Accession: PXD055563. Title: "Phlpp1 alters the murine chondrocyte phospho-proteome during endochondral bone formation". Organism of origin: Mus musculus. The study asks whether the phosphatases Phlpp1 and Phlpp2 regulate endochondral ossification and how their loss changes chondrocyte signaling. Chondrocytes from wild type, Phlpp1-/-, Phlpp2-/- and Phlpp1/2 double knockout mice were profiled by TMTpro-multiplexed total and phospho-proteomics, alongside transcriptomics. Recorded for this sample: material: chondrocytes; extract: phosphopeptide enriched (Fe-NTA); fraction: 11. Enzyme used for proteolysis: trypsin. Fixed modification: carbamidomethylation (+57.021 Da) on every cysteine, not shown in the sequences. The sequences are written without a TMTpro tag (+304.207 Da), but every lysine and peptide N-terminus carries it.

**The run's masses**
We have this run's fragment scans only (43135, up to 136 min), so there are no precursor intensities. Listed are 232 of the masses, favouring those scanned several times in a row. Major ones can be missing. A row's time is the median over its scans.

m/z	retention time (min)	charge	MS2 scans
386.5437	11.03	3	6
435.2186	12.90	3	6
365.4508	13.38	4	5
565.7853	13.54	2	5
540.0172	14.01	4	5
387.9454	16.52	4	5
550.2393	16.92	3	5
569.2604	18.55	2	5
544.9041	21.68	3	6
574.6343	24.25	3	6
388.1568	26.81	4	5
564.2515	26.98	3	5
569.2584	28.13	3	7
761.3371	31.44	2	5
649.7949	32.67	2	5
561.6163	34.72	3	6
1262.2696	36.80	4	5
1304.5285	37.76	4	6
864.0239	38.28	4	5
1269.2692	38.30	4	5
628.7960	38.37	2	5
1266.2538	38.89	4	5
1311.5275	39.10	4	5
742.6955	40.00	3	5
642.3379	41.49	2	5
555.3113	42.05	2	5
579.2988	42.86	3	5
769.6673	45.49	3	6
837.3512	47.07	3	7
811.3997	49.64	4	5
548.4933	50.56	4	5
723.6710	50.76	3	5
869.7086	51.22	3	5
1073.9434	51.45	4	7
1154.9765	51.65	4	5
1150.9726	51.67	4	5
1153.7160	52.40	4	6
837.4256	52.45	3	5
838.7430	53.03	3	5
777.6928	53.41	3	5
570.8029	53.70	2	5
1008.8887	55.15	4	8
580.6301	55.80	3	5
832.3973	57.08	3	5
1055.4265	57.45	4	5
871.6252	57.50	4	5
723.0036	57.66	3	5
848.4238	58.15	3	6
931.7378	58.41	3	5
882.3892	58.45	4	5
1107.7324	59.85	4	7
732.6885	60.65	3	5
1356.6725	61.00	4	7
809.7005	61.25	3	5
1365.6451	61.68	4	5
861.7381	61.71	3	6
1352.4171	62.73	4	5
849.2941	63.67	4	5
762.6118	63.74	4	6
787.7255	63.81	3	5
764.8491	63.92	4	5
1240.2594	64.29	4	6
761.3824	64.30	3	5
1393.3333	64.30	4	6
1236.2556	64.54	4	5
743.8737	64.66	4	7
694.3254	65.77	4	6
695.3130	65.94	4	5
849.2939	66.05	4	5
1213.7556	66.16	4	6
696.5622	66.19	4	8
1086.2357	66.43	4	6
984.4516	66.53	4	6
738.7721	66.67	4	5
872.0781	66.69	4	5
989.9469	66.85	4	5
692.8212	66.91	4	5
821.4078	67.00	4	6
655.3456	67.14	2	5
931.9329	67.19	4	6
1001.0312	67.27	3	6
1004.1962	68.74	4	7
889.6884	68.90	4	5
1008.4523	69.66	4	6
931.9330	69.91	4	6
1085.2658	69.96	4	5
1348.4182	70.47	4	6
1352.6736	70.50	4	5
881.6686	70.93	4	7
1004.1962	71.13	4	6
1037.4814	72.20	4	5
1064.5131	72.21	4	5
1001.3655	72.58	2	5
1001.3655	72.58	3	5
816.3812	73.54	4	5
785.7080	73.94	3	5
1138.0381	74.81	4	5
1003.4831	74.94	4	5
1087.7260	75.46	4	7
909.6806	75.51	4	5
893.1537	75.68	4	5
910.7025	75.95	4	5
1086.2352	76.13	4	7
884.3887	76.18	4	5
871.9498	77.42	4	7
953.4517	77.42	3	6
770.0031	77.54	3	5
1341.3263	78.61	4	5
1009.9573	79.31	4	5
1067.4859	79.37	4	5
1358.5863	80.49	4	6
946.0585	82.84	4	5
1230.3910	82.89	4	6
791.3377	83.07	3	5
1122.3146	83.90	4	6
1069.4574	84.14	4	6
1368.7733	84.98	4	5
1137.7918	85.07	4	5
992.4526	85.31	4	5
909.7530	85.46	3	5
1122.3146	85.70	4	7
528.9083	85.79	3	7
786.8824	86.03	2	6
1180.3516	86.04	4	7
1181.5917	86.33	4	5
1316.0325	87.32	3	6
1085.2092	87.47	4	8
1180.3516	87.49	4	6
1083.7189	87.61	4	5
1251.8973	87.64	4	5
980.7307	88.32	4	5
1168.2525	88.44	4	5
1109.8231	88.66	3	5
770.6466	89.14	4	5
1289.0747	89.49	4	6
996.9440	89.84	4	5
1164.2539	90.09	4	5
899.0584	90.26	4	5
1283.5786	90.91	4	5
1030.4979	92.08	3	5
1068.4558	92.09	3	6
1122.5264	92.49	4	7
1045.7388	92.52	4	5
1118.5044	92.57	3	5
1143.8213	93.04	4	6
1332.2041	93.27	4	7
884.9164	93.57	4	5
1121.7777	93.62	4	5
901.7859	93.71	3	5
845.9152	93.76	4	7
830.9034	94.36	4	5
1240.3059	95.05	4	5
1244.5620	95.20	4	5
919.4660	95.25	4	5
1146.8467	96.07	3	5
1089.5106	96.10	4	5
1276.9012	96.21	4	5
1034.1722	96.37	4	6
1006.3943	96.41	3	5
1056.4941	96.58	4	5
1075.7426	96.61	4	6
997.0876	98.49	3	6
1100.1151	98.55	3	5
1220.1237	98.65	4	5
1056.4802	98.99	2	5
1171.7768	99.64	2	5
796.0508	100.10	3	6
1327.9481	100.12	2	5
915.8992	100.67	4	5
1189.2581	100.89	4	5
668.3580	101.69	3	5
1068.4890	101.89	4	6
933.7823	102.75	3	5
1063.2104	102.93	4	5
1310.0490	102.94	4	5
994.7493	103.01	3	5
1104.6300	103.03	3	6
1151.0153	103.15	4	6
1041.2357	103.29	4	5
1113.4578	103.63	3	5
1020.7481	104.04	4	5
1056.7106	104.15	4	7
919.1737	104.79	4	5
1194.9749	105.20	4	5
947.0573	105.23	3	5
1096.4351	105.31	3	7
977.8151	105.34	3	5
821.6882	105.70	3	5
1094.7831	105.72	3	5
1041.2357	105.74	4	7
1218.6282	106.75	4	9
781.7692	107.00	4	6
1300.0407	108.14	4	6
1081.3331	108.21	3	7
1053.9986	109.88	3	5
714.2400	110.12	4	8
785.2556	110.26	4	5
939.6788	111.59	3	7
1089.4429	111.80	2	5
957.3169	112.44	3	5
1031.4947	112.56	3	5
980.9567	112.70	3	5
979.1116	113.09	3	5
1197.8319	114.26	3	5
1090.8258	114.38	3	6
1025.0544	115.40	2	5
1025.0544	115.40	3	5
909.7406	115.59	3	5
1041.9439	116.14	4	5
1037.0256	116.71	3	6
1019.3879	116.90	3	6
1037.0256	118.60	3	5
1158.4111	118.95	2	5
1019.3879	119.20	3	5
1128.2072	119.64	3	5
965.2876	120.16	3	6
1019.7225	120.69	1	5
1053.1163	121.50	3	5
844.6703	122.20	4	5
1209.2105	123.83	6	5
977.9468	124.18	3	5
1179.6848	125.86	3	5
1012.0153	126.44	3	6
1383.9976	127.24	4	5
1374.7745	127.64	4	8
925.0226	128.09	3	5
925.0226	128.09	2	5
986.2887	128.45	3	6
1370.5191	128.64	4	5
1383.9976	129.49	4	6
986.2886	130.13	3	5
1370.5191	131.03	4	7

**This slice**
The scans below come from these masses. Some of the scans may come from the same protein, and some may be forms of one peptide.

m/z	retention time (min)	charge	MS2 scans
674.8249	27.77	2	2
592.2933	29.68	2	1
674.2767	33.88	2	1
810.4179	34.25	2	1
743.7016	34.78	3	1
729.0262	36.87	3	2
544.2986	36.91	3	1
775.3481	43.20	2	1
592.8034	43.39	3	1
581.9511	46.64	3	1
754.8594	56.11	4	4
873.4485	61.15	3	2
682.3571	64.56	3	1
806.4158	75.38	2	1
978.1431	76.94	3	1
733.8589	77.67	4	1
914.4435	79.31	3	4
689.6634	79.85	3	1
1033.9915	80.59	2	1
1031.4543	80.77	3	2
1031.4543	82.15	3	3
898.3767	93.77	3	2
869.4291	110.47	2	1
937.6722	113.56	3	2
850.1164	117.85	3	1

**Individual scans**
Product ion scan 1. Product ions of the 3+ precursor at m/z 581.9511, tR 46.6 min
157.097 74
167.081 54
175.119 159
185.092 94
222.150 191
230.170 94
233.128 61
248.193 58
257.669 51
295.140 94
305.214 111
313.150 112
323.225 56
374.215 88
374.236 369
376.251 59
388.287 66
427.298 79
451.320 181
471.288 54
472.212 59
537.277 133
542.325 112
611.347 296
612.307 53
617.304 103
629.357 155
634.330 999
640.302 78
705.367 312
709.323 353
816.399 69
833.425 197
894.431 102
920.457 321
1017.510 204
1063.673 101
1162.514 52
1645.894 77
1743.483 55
Proposed sequence: S(ph)PASPSQAPYAQR
Confidence: secure, 99%
Protein: Cytoplasmic polyadenylation element-binding protein 3 (Cpeb3, Q7TN99)
Fragment matches: 175.119 is y1+, 374.215 is y3+, 537.277 is y4+, 634.330 is y5+, 705.367 is y6+, 833.425 is y7+, 920.457 is y8+, 1017.510 is y9+, 472.212 is b1+, 640.302 is b3+, 617.304 is y5-NH3+, 816.399 is y7-NH3+, 471.288 is b2-H3PO4+, 542.325 is b3-H3PO4+, 629.357 is b4-H3PO4+, 709.323 is b4-H2O+, 612.307 is a3+, 157.097 is int(SP-CO), 167.081 is int(SP-H2O), 185.092 is int(SP), 295.140 is int(PSQ-H2O), 313.150 is int(PSQ), 305.214 is intact tag

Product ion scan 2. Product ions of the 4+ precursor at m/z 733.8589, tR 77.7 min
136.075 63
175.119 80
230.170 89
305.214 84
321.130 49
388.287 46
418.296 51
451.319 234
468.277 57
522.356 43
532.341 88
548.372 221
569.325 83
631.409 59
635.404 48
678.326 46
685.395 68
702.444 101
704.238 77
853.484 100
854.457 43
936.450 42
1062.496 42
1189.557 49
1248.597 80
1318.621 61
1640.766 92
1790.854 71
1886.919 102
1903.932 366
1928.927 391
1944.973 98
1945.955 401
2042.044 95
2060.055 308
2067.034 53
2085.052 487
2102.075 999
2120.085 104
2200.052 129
Proposed sequence: YTPTSPSYSPSSPEY(ph)TPASPK
Confidence: outside chance, 20%
Lower-ranked matches: YTPTSPSY(ph)SPSSPEYTPASPK, outside chance, 20%; YTPTSPSYS(ph)PSSPEYTPASPK, outside chance, 15%; YTPTSPSYSPSS(ph)PEYTPASPK, outside chance, 10%
Too few site-determining ions to place the modification firmly.
Protein: DNA-directed RNA polymerase II subunit RPB1 (Polr2a, P08775), if the peptide is right
Fragment matches for the first candidate: 451.319 is y1+, 548.372 is y2+, 635.404 is y3+, 468.277 is b1+, 569.325 is b2+, 854.457 is b5+, 678.326 is y9-H2O++, 136.075 is immonium Y, 305.214 is intact tag

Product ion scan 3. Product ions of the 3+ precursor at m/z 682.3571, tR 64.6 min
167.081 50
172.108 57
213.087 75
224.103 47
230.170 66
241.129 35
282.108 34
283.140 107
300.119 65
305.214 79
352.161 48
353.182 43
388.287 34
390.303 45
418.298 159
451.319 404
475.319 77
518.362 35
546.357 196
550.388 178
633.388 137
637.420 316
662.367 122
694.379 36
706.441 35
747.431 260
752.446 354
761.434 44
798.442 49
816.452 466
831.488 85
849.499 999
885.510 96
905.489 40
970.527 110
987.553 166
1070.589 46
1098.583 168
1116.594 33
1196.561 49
Proposed sequence: LGASNS(ph)PGQPNSVK selected as M+1
Confidence: favoured, 80%
Protein: RNA-binding protein 25 (Rbm25, B2RY56), if the peptide is right
Fragment matches: 451.319 is y1+, 550.388 is y2+, 637.420 is y3+, 418.298 is b1+, 475.319 is b2+, 546.357 is b3+, 633.388 is b4+, 747.431 is b5+, 1196.561 is b9+, 831.488 is y5-NH3+, 816.452 is b6-H3PO4+, 970.527 is b8-H3PO4+, 1098.583 is b9-H3PO4+, 390.303 is a1+, 518.362 is a3+, 283.140 is int(PGQ), 305.214 is intact tag

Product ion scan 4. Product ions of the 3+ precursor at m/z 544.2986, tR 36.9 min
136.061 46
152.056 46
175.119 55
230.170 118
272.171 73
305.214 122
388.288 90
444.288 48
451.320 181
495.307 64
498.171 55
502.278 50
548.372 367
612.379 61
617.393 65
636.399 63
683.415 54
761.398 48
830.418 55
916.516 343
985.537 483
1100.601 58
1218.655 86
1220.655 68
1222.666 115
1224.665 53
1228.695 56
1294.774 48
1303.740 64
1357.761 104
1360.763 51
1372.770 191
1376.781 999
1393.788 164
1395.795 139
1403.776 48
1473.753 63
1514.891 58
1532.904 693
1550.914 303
Proposed sequence: RPAATDS(ph)PK
Confidence: probable, 90%
Protein: Btk-PH-domain binding protein (Mllt1, Q9ERL0)
Fragment matches: 451.320 is y1+, 548.372 is y2+, 916.516 is b6+, 617.393 is y3-H3PO4+, 612.379 is b3-NH3+, 683.415 is b4-NH3+, 985.537 is b7-H3PO4+, 305.214 is intact tag

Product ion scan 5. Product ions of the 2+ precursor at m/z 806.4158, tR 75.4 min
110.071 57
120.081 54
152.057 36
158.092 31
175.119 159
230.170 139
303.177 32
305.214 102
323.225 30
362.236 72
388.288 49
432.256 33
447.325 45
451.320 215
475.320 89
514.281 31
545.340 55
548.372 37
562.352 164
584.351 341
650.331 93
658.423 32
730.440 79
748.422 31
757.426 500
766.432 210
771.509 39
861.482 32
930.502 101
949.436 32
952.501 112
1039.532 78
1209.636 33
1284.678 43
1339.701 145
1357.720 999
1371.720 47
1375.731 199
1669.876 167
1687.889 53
Proposed sequence: GLSPAMS(ph)PALQR
Confidence: secure, 99%
Protein: Splicing factor ESS-2 homolog (Ess2, O70279)
Fragment matches: 175.119 is y1+, 303.177 is y2+, 584.351 is y5+, 362.236 is b1+, 475.320 is b2+, 562.352 is b3+, 730.440 is b5+, 861.482 is b6+, 158.092 is y1-NH3+, 952.501 is y9-H3PO4+, 1039.532 is y10-H3PO4+, 930.502 is b7-H3PO4+, 447.325 is a2+, 757.426 is p-H3PO4++, 305.214 is intact tag

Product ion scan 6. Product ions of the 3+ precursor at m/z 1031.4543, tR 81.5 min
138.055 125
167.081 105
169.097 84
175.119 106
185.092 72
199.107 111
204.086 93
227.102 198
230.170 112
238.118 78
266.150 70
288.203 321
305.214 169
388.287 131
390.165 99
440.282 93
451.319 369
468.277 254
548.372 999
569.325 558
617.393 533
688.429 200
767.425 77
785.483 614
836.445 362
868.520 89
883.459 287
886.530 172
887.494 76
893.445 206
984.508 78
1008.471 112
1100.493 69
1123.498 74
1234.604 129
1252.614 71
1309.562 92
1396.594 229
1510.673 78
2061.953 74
Proposed sequence: YTPTS(ph)PS(ph)YSPSSPEYTPAS(ph)PK
Confidence: favoured, 70%
Lower-ranked matches: YTPTS(ph)PSY(ph)SPSSPEYTPAS(ph)PK, outside chance, 20%
Too few site-determining ions to place the modification firmly.
Protein: DNA-directed RNA polymerase II subunit RPB1 (Polr2a, P08775)
Fragment matches for the first candidate: 451.319 is y1+, 548.372 is y2+, 883.459 is y5+, 984.508 is y6+, 468.277 is b1+, 569.325 is b2+, 767.425 is b4+, 617.393 is y3-H3PO4+, 688.429 is y4-H3PO4+, 785.483 is y5-H3PO4+, 886.530 is y6-H3PO4+, 836.445 is b5-H3PO4+, 1100.493 is b7-H3PO4+, 440.282 is a1+, 167.081 is int(SP-H2O), 169.097 is int(PA), 185.092 is int(SP), 199.107 is int(TP), 227.102 is int(PE), 390.165 is int(PEY), 305.214 is intact tag

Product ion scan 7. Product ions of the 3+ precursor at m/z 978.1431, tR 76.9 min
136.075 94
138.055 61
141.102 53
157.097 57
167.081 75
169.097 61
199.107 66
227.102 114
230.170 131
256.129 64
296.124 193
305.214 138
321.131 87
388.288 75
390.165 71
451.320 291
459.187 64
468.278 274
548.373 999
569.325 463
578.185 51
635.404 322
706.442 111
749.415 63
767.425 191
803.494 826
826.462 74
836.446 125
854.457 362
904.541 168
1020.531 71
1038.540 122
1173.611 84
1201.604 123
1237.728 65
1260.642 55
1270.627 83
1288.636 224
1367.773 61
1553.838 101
Proposed sequence: YTPTSPSYSPSS(ph)PEYTPASPK
Confidence: favoured, 75%
Lower-ranked matches: YTPTSPSYSPS(ph)SPEYTPASPK, outside chance, 15%; YTPTSPSYSPSSPEY(ph)TPASPK, outside chance, 5%
Too few site-determining ions to place the modification firmly.
Protein: DNA-directed RNA polymerase II subunit RPB1 (Polr2a, P08775)
Fragment matches for the first candidate: 451.320 is y1+, 548.373 is y2+, 635.404 is y3+, 706.442 is y4+, 803.494 is y5+, 904.541 is y6+, 468.278 is b1+, 569.325 is b2+, 767.425 is b4+, 854.457 is b5+, 1038.540 is b7+, 1201.604 is b8+, 1288.636 is b9+, 749.415 is b4-H2O+, 836.446 is b5-H2O+, 1020.531 is b7-H2O+, 1270.627 is b9-H2O+, 826.462 is a5+, 1173.611 is a8+, 1260.642 is a9+, 141.102 is int(PA-CO), 169.097 is int(PA), 199.107 is int(TP), 227.102 is int(PE), 256.129 is int(PAS), 390.165 is int(PEY), 578.185 is int(PSS(ph)PE), 136.075 is immonium Y, 305.214 is intact tag

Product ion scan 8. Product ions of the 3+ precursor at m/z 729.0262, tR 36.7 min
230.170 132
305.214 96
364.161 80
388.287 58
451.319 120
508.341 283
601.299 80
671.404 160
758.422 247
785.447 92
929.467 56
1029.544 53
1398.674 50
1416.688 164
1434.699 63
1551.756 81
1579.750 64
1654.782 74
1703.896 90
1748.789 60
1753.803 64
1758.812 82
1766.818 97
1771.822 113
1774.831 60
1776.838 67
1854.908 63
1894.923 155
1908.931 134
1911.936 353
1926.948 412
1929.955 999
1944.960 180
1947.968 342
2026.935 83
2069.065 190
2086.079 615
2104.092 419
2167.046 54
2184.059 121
Proposed sequence: GNRGSGGGQGS(ph)TNYGK
Confidence: favoured, 70%
Lower-ranked matches: GNRGS(ph)GGGQGSTNYGK, outside chance, 10%; GNRGSGGGQGST(ph)NYGK, outside chance, 5%
Too few site-determining ions to place the modification firmly.
Protein: Heterogeneous nuclear ribonucleoprotein A/B (Hnrnpab, Q99020)
Fragment matches for the first candidate: 451.319 is y1+, 508.341 is y2+, 671.404 is y3+, 785.447 is y4+, 1398.674 is y12-H3PO4+, 758.422 is b5-H2O+, 601.299 is b11-H3PO4++, 1416.688 is b13-H3PO4+, 1579.750 is b14-H3PO4+, 305.214 is intact tag

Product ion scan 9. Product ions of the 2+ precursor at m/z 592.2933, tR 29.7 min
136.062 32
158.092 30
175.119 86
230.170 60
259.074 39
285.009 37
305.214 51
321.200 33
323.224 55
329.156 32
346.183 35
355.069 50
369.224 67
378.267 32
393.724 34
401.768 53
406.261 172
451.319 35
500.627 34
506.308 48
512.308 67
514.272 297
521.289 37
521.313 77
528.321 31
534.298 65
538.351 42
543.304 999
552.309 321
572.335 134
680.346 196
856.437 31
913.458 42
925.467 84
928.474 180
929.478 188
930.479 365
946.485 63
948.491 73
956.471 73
Proposed sequence: TPS(ph)PAGGGR
Confidence: secure, 99%
Protein: Pleckstrin homology domain-containing family H member 3 (Plekhh3, Q8VCE9)
Fragment matches: 175.119 is y1+, 346.183 is y4+, 514.272 is y6+, 406.261 is b1+, 158.092 is y1-NH3+, 329.156 is y4-NH3+, 680.346 is y8-H3PO4+, 572.335 is b3-H3PO4+, 378.267 is a1+, 543.304 is p-H3PO4++, 305.214 is intact tag

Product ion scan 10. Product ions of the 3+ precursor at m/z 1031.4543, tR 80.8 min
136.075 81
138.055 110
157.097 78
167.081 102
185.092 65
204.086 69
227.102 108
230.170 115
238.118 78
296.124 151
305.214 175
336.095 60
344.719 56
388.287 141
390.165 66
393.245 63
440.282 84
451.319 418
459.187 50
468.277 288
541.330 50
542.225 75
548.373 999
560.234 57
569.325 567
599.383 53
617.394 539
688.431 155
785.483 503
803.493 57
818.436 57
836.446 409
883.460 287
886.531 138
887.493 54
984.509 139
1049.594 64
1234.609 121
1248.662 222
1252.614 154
Proposed sequence: YTPTS(ph)PSYSPSS(ph)PEYTPAS(ph)PK
Confidence: uncertain, 60%
Lower-ranked matches: YTPTS(ph)PSYSPS(ph)SPEYTPAS(ph)PK, outside chance, 15%; YTPT(ph)SPSYSPSS(ph)PEYTPAS(ph)PK, outside chance, 5%; YTPTSPSYS(ph)PSS(ph)PEYTPAS(ph)PK, outside chance, 5%
Too few site-determining ions to place the modification firmly.
Protein: DNA-directed RNA polymerase II subunit RPB1 (Polr2a, P08775)
Fragment matches for the first candidate: 451.319 is y1+, 548.373 is y2+, 883.460 is y5+, 984.509 is y6+, 468.277 is b1+, 569.325 is b2+, 617.394 is y3-H3PO4+, 688.431 is y4-H3PO4+, 344.719 is y4-H3PO4++, 785.483 is y5-H3PO4+, 393.245 is y5-H3PO4++, 886.531 is y6-H3PO4+, 1049.594 is y7-H3PO4+, 836.446 is b5-H3PO4+, 440.282 is a1+, 541.330 is a2+, 157.097 is int(PS-CO), 167.081 is int(PS-H2O), 185.092 is int(PS), 227.102 is int(PE), 336.095 is int(PAS(ph)), 390.165 is int(PEY), 136.075 is immonium Y, 305.214 is intact tag

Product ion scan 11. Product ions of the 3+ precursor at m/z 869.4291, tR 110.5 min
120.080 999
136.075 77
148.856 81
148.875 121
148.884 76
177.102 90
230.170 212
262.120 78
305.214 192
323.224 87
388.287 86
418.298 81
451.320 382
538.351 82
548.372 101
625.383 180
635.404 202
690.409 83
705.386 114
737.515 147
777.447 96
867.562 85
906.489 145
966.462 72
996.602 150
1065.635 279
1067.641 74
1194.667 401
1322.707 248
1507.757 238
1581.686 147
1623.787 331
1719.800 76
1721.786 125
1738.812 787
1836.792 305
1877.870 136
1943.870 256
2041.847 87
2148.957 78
Proposed sequence: LDPFES(ph)SDPFSSSSISSK selected as M+1
Confidence: outside chance, 20%
Lower-ranked matches: LDPFESS(ph)DPFSSSSISSK selected as M+1, outside chance, 20%; LDPFESSDPFSSS(ph)SISSK selected as M+1, outside chance, 10%; LDPFESSDPFSSSS(ph)ISSK selected as M+1, outside chance, 5%
Too few site-determining ions to place the modification firmly.
Protein: Epidermal growth factor receptor substrate 15-like 1 (Eps15l1, Q60902), if the peptide is right
Fragment matches for the first candidate: 451.320 is y1+, 538.351 is y2+, 625.383 is y3+, 418.298 is b1+, 777.447 is b4+, 906.489 is b5+, 120.080 is immonium F, 305.214 is intact tag

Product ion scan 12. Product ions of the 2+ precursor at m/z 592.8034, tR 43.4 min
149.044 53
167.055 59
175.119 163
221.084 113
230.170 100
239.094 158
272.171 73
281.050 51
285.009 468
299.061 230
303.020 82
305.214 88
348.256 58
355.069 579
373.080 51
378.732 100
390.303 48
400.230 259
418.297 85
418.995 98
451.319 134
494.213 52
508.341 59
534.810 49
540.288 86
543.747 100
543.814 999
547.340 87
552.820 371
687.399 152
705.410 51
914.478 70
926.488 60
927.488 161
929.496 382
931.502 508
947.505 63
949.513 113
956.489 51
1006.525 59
Proposed sequence: IEAS(ph)PQR
Confidence: probable, 90%
Protein: Methyl-CpG-binding domain protein 5 (Mbd5, B1AYB6)
Fragment matches: 175.119 is y1+, 400.230 is y3+, 418.297 is b1+, 547.340 is b2+, 540.288 is y5-H3PO4+, 687.399 is b4-H3PO4+, 390.303 is a1+, 543.814 is p-H3PO4++, 305.214 is intact tag

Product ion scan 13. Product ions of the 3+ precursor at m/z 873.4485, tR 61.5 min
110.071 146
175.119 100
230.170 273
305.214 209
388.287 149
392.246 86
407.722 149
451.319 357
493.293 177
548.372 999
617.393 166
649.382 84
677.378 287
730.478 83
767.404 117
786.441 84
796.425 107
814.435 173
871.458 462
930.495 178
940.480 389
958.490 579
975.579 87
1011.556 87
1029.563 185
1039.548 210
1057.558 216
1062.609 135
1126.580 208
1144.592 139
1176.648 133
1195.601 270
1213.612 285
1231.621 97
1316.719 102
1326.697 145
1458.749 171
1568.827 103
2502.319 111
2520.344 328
Proposed sequence: STPSHGSVSSLNSTGSLS(ph)PK
Confidence: secure, 98%
Protein: Epidermal growth factor receptor substrate 15-like 1 (Eps15l1, Q60902)
Fragment matches: 451.319 is y1+, 548.372 is y2+, 392.246 is b1+, 493.293 is b2+, 677.378 is b4+, 814.435 is b5+, 407.722 is b5++, 871.458 is b6+, 958.490 is b7+, 1057.558 is b8+, 1144.592 is b9+, 1231.621 is b10+, 1458.749 is b12+, 617.393 is y3-H3PO4+, 730.478 is y4-H3PO4+, 975.579 is y7-H3PO4+, 1062.609 is y8-H3PO4+, 1176.648 is y9-H3PO4+, 796.425 is b5-H2O+, 940.480 is b7-H2O+, 1039.548 is b8-H2O+, 1126.580 is b9-H2O+, 1213.612 is b10-H2O+, 1326.697 is b11-H2O+, 649.382 is a4+, 786.441 is a5+, 930.495 is a7+, 1029.563 is a8+, 110.071 is immonium H, 305.214 is intact tag

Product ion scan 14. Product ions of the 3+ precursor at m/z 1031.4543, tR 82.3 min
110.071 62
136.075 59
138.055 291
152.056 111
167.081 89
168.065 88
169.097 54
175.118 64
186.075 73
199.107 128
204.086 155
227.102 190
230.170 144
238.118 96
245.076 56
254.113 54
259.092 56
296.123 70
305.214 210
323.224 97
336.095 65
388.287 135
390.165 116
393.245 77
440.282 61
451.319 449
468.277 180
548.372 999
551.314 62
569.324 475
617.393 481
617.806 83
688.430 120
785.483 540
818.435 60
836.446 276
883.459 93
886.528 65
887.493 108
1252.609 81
Proposed sequence: YTPTS(ph)PS(ph)YSPSSPEYTPAS(ph)PK
Confidence: outside chance, 30%
Lower-ranked matches: YTPTS(ph)PSY(ph)SPSSPEYTPAS(ph)PK, outside chance, 25%; YTPTSPS(ph)YS(ph)PSSPEYTPAS(ph)PK, outside chance, 5%; YTPTSPS(ph)YSPSS(ph)PEYTPAS(ph)PK, outside chance, 5%
Too few site-determining ions to place the modification firmly.
Protein: DNA-directed RNA polymerase II subunit RPB1 (Polr2a, P08775), if the peptide is right
Fragment matches for the first candidate: 451.319 is y1+, 548.372 is y2+, 883.459 is y5+, 468.277 is b1+, 569.324 is b2+, 617.393 is y3-H3PO4+, 688.430 is y4-H3PO4+, 785.483 is y5-H3PO4+, 393.245 is y5-H3PO4++, 886.528 is y6-H3PO4+, 551.314 is b2-H2O+, 836.446 is b5-H3PO4+, 440.282 is a1+, 169.097 is int(PA), 199.107 is int(TP), 227.102 is int(PE), 336.095 is int(PAS(ph)), 390.165 is int(PEY), 136.075 is immonium Y, 305.214 is intact tag

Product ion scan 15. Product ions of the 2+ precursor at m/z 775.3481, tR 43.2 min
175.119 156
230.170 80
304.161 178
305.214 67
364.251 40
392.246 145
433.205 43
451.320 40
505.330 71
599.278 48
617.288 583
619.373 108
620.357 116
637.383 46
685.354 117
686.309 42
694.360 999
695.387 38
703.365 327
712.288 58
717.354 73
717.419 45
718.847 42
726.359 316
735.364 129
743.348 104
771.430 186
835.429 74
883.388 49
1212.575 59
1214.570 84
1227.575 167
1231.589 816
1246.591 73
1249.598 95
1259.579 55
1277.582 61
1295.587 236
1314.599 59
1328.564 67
Proposed sequence: SLGGM(ox)S(ph)PSEER
Confidence: secure, 98%
Protein: Unconventional myosin-IXa (Myo9a, Q8C170)
Fragment matches: 175.119 is y1+, 304.161 is y2+, 433.205 is y3+, 617.288 is y5+, 392.246 is b1+, 505.330 is b2+, 619.373 is b4+, 599.278 is y5-H2O+, 686.309 is y6-H3PO4+, 835.429 is b6-H3PO4+, 364.251 is a1+, 726.359 is p-H3PO4++, 743.348 is p-CH4SO++, 305.214 is intact tag

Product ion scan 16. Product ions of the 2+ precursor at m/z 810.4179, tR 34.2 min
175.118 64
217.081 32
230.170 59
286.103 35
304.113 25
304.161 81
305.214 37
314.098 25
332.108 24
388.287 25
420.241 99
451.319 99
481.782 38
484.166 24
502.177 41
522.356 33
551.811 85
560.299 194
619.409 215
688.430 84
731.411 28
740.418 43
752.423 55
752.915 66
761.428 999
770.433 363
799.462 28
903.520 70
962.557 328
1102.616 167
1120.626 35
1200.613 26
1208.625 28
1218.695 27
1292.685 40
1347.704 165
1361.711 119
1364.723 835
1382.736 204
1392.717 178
Proposed sequence: DAS(ph)PKEER
Confidence: secure, 99%
Protein: Probable ATP-dependent RNA helicase DDX23 (Ddx23, D3Z0M9)
Fragment matches: 175.118 is y1+, 304.161 is y2+, 962.557 is y5+, 481.782 is y5++, 420.241 is b1+, 1102.616 is y7-H3PO4+, 551.811 is y7-H3PO4++, 560.299 is b3-H3PO4+, 1218.695 is b6-H3PO4+, 761.428 is p-H3PO4++, 305.214 is intact tag

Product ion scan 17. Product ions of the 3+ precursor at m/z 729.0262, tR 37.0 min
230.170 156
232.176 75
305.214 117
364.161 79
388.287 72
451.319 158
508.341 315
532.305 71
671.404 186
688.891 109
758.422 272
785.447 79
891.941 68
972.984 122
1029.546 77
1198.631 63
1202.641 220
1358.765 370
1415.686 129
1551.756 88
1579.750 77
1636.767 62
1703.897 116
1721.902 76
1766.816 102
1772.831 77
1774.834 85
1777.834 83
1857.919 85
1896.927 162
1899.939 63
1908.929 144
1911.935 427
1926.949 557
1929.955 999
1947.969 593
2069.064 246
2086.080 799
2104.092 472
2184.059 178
Proposed sequence: GNRGSGGGQGS(ph)TNYGK
Confidence: uncertain, 45%
Lower-ranked matches: GNRGSGGGQGST(ph)NYGK, outside chance, 35%; GNRGS(ph)GGGQGSTNYGK, outside chance, 10%
Too few site-determining ions to place the modification firmly.
Protein: Heterogeneous nuclear ribonucleoprotein A/B (Hnrnpab, Q99020)
Fragment matches for the first candidate: 451.319 is y1+, 508.341 is y2+, 671.404 is y3+, 785.447 is y4+, 758.422 is b5-H2O+, 1579.750 is b14-H3PO4+, 1636.767 is b15-H3PO4+, 305.214 is intact tag

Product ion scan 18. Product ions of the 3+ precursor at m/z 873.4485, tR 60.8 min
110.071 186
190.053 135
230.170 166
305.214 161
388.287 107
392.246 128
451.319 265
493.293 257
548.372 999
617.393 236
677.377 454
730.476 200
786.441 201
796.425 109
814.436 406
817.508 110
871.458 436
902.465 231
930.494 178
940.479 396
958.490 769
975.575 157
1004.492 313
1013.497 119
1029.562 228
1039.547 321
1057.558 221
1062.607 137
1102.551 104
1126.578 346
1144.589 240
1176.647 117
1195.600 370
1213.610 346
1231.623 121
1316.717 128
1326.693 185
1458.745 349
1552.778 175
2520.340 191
Same precursor as scan 13. The peaks in common include that scan's b6+, b7+, b8+, b9+, b10+, b12+, y1+ and y2+.
Proposed sequence: STPSHGSVSSLNSTGSLS(ph)PK
Confidence: secure, 99%
Protein: Epidermal growth factor receptor substrate 15-like 1 (Eps15l1, Q60902)
Fragment matches: 451.319 is y1+, 548.372 is y2+, 392.246 is b1+, 493.293 is b2+, 677.377 is b4+, 814.436 is b5+, 871.458 is b6+, 958.490 is b7+, 1057.558 is b8+, 1144.589 is b9+, 1231.623 is b10+, 1458.745 is b12+, 617.393 is y3-H3PO4+, 730.476 is y4-H3PO4+, 817.508 is y5-H3PO4+, 975.575 is y7-H3PO4+, 1062.607 is y8-H3PO4+, 1176.647 is y9-H3PO4+, 796.425 is b5-H2O+, 940.479 is b7-H2O+, 1039.547 is b8-H2O+, 1126.578 is b9-H2O+, 1213.610 is b10-H2O+, 1326.693 is b11-H2O+, 786.441 is a5+, 930.494 is a7+, 1029.562 is a8+, 110.071 is immonium H, 305.214 is intact tag

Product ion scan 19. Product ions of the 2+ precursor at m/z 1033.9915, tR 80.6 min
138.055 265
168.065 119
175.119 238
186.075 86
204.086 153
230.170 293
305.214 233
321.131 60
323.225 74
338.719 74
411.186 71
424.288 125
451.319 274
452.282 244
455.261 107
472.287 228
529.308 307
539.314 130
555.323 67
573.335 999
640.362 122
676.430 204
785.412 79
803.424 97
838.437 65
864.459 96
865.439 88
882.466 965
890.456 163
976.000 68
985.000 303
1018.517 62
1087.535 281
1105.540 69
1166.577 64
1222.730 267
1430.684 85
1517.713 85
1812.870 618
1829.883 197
Proposed sequence: FSTYSQS(ph)PPDTPSLR
Confidence: secure, 99%
Protein: Rho family-interacting cell polarization regulator 1 (Ripor1, Q68FE6)
Fragment matches: 175.119 is y1+, 472.287 is y4+, 573.335 is y5+, 785.412 is y7+, 882.466 is y8+, 452.282 is b1+, 539.314 is b2+, 640.362 is b3+, 803.424 is b4+, 890.456 is b5+, 1018.517 is b6+, 455.261 is y4-NH3+, 555.323 is y5-H2O+, 864.459 is y8-H2O+, 865.439 is y8-NH3+, 1166.577 is y11-H3PO4+, 1430.684 is y13-H3PO4+, 1517.713 is y14-H3PO4+, 1087.535 is b7-H3PO4+, 424.288 is a1+, 985.000 is p-H3PO4++, 411.186 is int(PPDT), 305.214 is intact tag

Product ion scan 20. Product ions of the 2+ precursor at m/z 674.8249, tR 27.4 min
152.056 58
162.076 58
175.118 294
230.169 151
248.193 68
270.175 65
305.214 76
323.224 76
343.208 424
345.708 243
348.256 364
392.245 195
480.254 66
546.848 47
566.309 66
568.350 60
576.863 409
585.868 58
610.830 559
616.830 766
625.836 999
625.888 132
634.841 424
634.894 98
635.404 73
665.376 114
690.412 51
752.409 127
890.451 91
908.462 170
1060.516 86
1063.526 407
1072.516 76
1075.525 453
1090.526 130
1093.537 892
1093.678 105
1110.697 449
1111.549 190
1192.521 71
Proposed sequence: SSSVSSS(ph)PAR
Confidence: probable, 85%
Lower-ranked matches: SSSVSS(ph)SPAR, outside chance, 10%
Too few site-determining ions to place the modification firmly.
Protein: Dachshund homolog 1 (Dach1, Q9QYB2)
Fragment matches for the first candidate: 175.118 is y1+, 343.208 is y3+, 392.245 is b1+, 566.309 is b3+, 665.376 is b4+, 752.409 is b5+, 908.462 is b7-H3PO4+, 625.836 is p-H3PO4++, 305.214 is intact tag

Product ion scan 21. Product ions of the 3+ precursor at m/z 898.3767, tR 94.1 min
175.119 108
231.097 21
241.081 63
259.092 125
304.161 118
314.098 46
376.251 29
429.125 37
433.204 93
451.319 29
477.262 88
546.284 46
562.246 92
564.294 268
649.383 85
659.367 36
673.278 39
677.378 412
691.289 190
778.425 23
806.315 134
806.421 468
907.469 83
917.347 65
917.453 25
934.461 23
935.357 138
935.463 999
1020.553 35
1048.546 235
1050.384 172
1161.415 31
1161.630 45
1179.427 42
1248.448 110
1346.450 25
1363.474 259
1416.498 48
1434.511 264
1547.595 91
Proposed sequence: GDSIEEILADS(ph)EDEDEEEER
Confidence: secure, 99%
Protein: RRP12-like protein (Rrp12, Q6P5B0)
Fragment matches: 175.119 is y1+, 304.161 is y2+, 433.204 is y3+, 562.246 is y4+, 691.289 is y5+, 806.315 is y6+, 935.357 is y7+, 1050.384 is y8+, 1179.427 is y9+, 477.262 is b2+, 564.294 is b3+, 677.378 is b4+, 806.421 is b5+, 935.463 is b6+, 1048.546 is b7+, 1161.630 is b8+, 673.278 is y5-H2O+, 917.347 is y7-H2O+, 1161.415 is y9-H2O+, 1248.448 is y10-H3PO4+, 1363.474 is y11-H3PO4+, 1434.511 is y12-H3PO4+, 1547.595 is y13-H3PO4+, 546.284 is b3-H2O+, 659.367 is b4-H2O+, 917.453 is b6-H2O+, 649.383 is a4+, 778.425 is a5+, 907.469 is a6+, 1020.553 is a7+, 231.097 is int(EE-CO), 241.081 is int(EE-H2O), 259.092 is int(EE)

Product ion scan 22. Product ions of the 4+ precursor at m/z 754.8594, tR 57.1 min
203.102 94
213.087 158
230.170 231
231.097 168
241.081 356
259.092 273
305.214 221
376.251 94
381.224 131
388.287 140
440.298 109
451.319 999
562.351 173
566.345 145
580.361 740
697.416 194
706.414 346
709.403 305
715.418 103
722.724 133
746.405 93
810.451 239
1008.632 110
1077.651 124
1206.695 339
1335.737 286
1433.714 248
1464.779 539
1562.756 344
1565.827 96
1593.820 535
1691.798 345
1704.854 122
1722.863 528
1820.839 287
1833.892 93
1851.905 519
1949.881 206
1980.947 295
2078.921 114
Proposed sequence: LDSAMETSM(ox)MSVQEN(deam)MLSEEK selected as M+1
Confidence: uncertain, 40%
Lower-ranked matches: LDSAMETSM(ox)MSVQ(deam)ENMLSEEK selected as M+1, outside chance, 10%
Protein: RB1-inducible coiled-coil protein 1 (Rb1cc1, Q9ESK9), if the peptide is right
Fragment matches for the first candidate: 451.319 is y1+, 580.361 is y2+, 709.403 is y3+, 562.351 is y2-H2O+, 305.214 is intact tag

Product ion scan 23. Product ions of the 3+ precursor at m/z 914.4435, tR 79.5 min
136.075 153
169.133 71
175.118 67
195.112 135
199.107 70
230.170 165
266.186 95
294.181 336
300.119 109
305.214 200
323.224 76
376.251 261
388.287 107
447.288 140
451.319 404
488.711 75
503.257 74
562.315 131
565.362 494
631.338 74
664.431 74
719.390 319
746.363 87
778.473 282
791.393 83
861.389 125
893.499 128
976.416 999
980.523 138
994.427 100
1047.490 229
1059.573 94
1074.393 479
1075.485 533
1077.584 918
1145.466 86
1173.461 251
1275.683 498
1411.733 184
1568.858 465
Proposed sequence: AADS(ph)DDDVPPVPTPSDGGVNK
Confidence: secure, 99%
Protein: Target of EGR1 protein 1 (Toe1, Q9D2E2)
Fragment matches: 451.319 is y1+, 565.362 is y2+, 664.431 is y3+, 778.473 is y5+, 893.499 is y6+, 980.523 is y7+, 1077.584 is y8+, 1275.683 is y10+, 1568.858 is y13+, 376.251 is b1+, 447.288 is b2+, 562.315 is b3+, 1074.393 is b7+, 1173.461 is b8+, 1059.573 is y8-H2O+, 631.338 is b4-H3PO4+, 746.363 is b5-H3PO4+, 861.389 is b6-H3PO4+, 976.416 is b7-H3PO4+, 1075.485 is b8-H3PO4+, 1145.466 is a8+, 195.112 is int(PP), 199.107 is int(PT), 294.181 is int(VPP), 300.119 is int(PSD), 305.214 is intact tag

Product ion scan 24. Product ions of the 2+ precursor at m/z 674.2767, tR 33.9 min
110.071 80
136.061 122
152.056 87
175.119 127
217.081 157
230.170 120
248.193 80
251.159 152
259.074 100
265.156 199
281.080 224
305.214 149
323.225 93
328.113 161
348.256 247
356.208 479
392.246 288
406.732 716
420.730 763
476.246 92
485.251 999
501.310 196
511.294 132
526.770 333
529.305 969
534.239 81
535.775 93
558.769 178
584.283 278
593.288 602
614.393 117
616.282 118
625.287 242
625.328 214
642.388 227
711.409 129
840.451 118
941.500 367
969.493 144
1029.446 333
Proposed sequence: SHIS(ph)EEM(ox)D
Confidence: secure, 99%
Protein: Serine/arginine-rich splicing factor 1 (Srsf1, H7BX95)
Fragment matches: 281.080 is y2+, 392.246 is b1+, 529.305 is b2+, 642.388 is b3+, 534.239 is b6++, 217.081 is y2-CH4SO+, 511.294 is b2-H2O+, 711.409 is b4-H3PO4+, 356.208 is b4-H3PO4++, 840.451 is b5-H3PO4+, 420.730 is b5-H3PO4++, 969.493 is b6-H3PO4+, 485.251 is b6-H3PO4++, 558.769 is b7-H3PO4++, 501.310 is a2+, 614.393 is a3+, 625.287 is p-H3PO4++, 110.071 is immonium H, 305.214 is intact tag

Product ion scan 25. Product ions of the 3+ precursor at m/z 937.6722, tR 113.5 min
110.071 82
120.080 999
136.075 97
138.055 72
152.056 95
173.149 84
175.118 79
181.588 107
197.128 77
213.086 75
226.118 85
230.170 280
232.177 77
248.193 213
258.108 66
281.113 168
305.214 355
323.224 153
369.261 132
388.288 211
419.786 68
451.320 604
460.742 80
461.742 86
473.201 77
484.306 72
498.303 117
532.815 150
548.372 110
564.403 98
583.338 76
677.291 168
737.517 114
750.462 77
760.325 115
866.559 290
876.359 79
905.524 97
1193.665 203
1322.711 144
Proposed sequence: unassigned

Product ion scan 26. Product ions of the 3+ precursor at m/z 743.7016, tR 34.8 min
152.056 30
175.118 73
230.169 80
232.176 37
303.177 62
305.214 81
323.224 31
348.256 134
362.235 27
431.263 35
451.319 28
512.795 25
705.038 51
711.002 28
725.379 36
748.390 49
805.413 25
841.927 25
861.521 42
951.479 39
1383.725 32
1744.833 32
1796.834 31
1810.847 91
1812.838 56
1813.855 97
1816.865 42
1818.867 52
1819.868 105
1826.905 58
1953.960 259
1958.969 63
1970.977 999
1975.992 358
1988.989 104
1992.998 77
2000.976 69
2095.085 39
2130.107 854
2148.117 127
Proposed sequence: GSGGGQGSTNYGKS(ph)QR
Confidence: probable, 90%
Protein: Heterogeneous nuclear ribonucleoprotein A/B (Hnrnpab, Q99020)
Fragment matches: 175.118 is y1+, 303.177 is y2+, 362.235 is b1+, 748.390 is b6+, 805.413 is b7+, 861.521 is y5-H3PO4+, 512.795 is y6-H3PO4++, 1383.725 is y10-H3PO4+, 841.927 is y14-H3PO4++, 305.214 is intact tag

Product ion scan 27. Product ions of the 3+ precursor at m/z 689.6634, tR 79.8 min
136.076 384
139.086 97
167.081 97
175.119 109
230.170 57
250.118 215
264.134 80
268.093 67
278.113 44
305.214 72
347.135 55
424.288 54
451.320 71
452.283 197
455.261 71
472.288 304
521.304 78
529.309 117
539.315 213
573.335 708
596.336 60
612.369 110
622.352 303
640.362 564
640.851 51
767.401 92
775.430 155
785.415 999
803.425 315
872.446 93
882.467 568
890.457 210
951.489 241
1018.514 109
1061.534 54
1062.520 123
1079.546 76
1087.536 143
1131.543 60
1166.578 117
Same neutral mass as scan 19, in a different charge state. Recurring here: scan 19's b4+, b5+, b6+, y1+, y4+, y5+, y7+ and y8+.
Proposed sequence: FSTYSQS(ph)PPDTPSLR
Confidence: secure, 99%
Protein: Rho family-interacting cell polarization regulator 1 (Ripor1, Q68FE6)
Fragment matches: 175.119 is y1+, 472.288 is y4+, 573.335 is y5+, 785.415 is y7+, 882.467 is y8+, 452.283 is b1+, 539.315 is b2+, 640.362 is b3+, 803.425 is b4+, 890.457 is b5+, 1018.514 is b6+, 455.261 is y4-NH3+, 767.401 is y7-H2O+, 951.489 is y9-H3PO4+, 1079.546 is y10-H3PO4+, 1166.578 is y11-H3PO4+, 521.304 is b2-H2O+, 622.352 is b3-H2O+, 872.446 is b5-H2O+, 1087.536 is b7-H3PO4+, 424.288 is a1+, 612.369 is a3+, 775.430 is a4+, 136.076 is immonium Y, 305.214 is intact tag

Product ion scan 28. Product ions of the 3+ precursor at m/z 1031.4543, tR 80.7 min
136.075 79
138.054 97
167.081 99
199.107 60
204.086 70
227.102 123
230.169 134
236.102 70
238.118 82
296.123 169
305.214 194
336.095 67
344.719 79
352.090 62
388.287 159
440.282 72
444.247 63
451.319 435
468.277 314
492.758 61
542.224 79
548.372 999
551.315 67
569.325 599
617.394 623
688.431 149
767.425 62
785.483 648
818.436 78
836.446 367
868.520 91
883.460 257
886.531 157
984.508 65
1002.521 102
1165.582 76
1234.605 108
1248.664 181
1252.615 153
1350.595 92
Proposed sequence: YTPTS(ph)PSYS(ph)PSSPEYTPAS(ph)PK
Confidence: favoured, 80%
Lower-ranked matches: YTPTS(ph)PSY(ph)SPSSPEYTPAS(ph)PK, outside chance, 10%
Too few site-determining ions to place the modification firmly.
Protein: DNA-directed RNA polymerase II subunit RPB1 (Polr2a, P08775)
Fragment matches for the first candidate: 451.319 is y1+, 548.372 is y2+, 883.460 is y5+, 984.508 is y6+, 492.758 is y6++, 468.277 is b1+, 569.325 is b2+, 767.425 is b4+, 617.394 is y3-H3PO4+, 688.431 is y4-H3PO4+, 344.719 is y4-H3PO4++, 785.483 is y5-H3PO4+, 886.531 is y6-H3PO4+, 551.315 is b2-H2O+, 836.446 is b5-H3PO4+, 1350.595 is b9-H3PO4+, 440.282 is a1+, 199.107 is int(TP), 227.102 is int(PE), 336.095 is int(PAS(ph)), 352.090 is int(S(ph)PS), 136.075 is immonium Y, 305.214 is intact tag

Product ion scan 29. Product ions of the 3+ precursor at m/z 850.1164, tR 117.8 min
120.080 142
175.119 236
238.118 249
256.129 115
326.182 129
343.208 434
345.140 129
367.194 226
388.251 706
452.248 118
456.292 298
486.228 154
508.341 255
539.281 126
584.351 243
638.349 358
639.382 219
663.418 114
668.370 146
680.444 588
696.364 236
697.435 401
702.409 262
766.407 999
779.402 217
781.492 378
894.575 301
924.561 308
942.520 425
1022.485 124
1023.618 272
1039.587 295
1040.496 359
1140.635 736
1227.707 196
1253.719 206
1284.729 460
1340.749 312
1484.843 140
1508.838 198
Proposed sequence: T(ph)PLTQDPASITDNLLQLPAR
Confidence: secure, 99%
Protein: Splicing factor ESS-2 homolog (Ess2, O70279)
Fragment matches: 175.119 is y1+, 343.208 is y3+, 456.292 is y4+, 584.351 is y5+, 697.435 is y6+, 924.561 is y8+, 1039.587 is y9+, 1140.635 is y10+, 1253.719 is y11+, 1340.749 is y12+, 1508.838 is y14+, 486.228 is b1+, 696.364 is b3+, 1040.496 is b6+, 326.182 is y3-NH3+, 779.402 is b4-H2O+, 942.520 is b6-H3PO4+, 1022.485 is b6-H2O+, 668.370 is a3+, 238.118 is int(PAS-H2O), 256.129 is int(PAS), 345.140 is int(TQD)
Likely also present: M(ox)SVQPTVSLGGFEITPPVVLR, charge 3, m/z 849.81; its peaks: 539.281 is b2+, 638.349 is b3+, 680.444 is y6+, 766.407 is b4+, 781.492 is y7+, 894.575 is y8+, 1023.618 is y9+, 1227.707 is y11+, 1284.729 is y12+, 1484.843 is y14+

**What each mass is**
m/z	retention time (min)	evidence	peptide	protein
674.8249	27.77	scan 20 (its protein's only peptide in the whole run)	SSSVSSS(ph)PAR (site uncertain)	Dach1 (rests on one peptide)
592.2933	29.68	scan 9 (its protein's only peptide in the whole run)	TPS(ph)PAGGGR	Plekhh3 (rests on one peptide)
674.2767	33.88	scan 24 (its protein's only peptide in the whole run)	SHIS(ph)EEM(ox)D	Srsf1 (rests on one peptide)
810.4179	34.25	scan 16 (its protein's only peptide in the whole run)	DAS(ph)PKEER	Ddx23 (rests on one peptide)
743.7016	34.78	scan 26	GSGGGQGSTNYGKS(ph)QR	Hnrnpab
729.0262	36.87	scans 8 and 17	GNRGSGGGQGS(ph)TNYGK (site uncertain)	Hnrnpab
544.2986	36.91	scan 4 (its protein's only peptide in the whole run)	RPAATDS(ph)PK	Mllt1 (rests on one peptide)
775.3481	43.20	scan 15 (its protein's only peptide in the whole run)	SLGGM(ox)S(ph)PSEER	Myo9a (rests on one peptide)
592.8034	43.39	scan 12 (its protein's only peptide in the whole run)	IEAS(ph)PQR	Mbd5 (rests on one peptide)
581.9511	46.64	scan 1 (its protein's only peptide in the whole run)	S(ph)PASPSQAPYAQR	Cpeb3 (rests on one peptide)
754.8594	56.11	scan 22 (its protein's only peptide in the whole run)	LDSAMETSM(ox)MSVQEN(deam)MLSEEK selected as M+1 (only a guess)	Rb1cc1, if the peptide is right (rests on one peptide)
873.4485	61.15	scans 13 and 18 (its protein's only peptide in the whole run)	STPSHGSVSSLNSTGSLS(ph)PK	Eps15l1 (rests on one peptide)
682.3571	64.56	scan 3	LGASNS(ph)PGQPNSVK selected as M+1 (uncertain)	Rbm25, if the peptide is right
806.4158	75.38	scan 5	GLSPAMS(ph)PALQR	Ess2
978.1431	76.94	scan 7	YTPTSPSYSPSS(ph)PEYTPASPK (site uncertain)	Polr2a
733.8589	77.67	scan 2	YTPTSPSYSPSSPEY(ph)TPASPK (only a guess)	Polr2a, if the peptide is right
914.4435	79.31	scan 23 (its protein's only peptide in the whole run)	AADS(ph)DDDVPPVPTPSDGGVNK	Toe1 (rests on one peptide)
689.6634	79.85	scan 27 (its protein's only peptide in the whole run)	FSTYSQS(ph)PPDTPSLR	Ripor1 (rests on one peptide)
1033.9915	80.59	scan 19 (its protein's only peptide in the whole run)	FSTYSQS(ph)PPDTPSLR	Ripor1 (rests on one peptide)
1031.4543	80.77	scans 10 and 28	YTPTS(ph)PSYS(ph)PSSPEYTPAS(ph)PK (site uncertain)	Polr2a
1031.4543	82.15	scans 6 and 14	YTPTS(ph)PS(ph)YSPSSPEYTPAS(ph)PK (site uncertain)	Polr2a
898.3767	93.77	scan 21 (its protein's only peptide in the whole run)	GDSIEEILADS(ph)EDEDEEEER	Rrp12 (rests on one peptide)
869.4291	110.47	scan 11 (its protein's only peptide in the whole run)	LDPFES(ph)SDPFSSSSISSK selected as M+1 (only a guess)	Eps15l1, if the peptide is right (rests on one peptide)
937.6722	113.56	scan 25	unlabelled	-
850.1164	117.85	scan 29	T(ph)PLTQDPASITDNLLQLPAR	Ess2

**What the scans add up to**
- Scans 5 and 29: 2 peptides of Splicing factor ESS-2 homolog (Ess2, O70279). These scans cover residues 392-403 and 453-472 of its 479 residues.
- Scans 8, 17 and 26: 2 peptides of Heterogeneous nuclear ribonucleoprotein A/B (Hnrnpab, Q99020). These scans cover residues 256-274 of its 285 residues.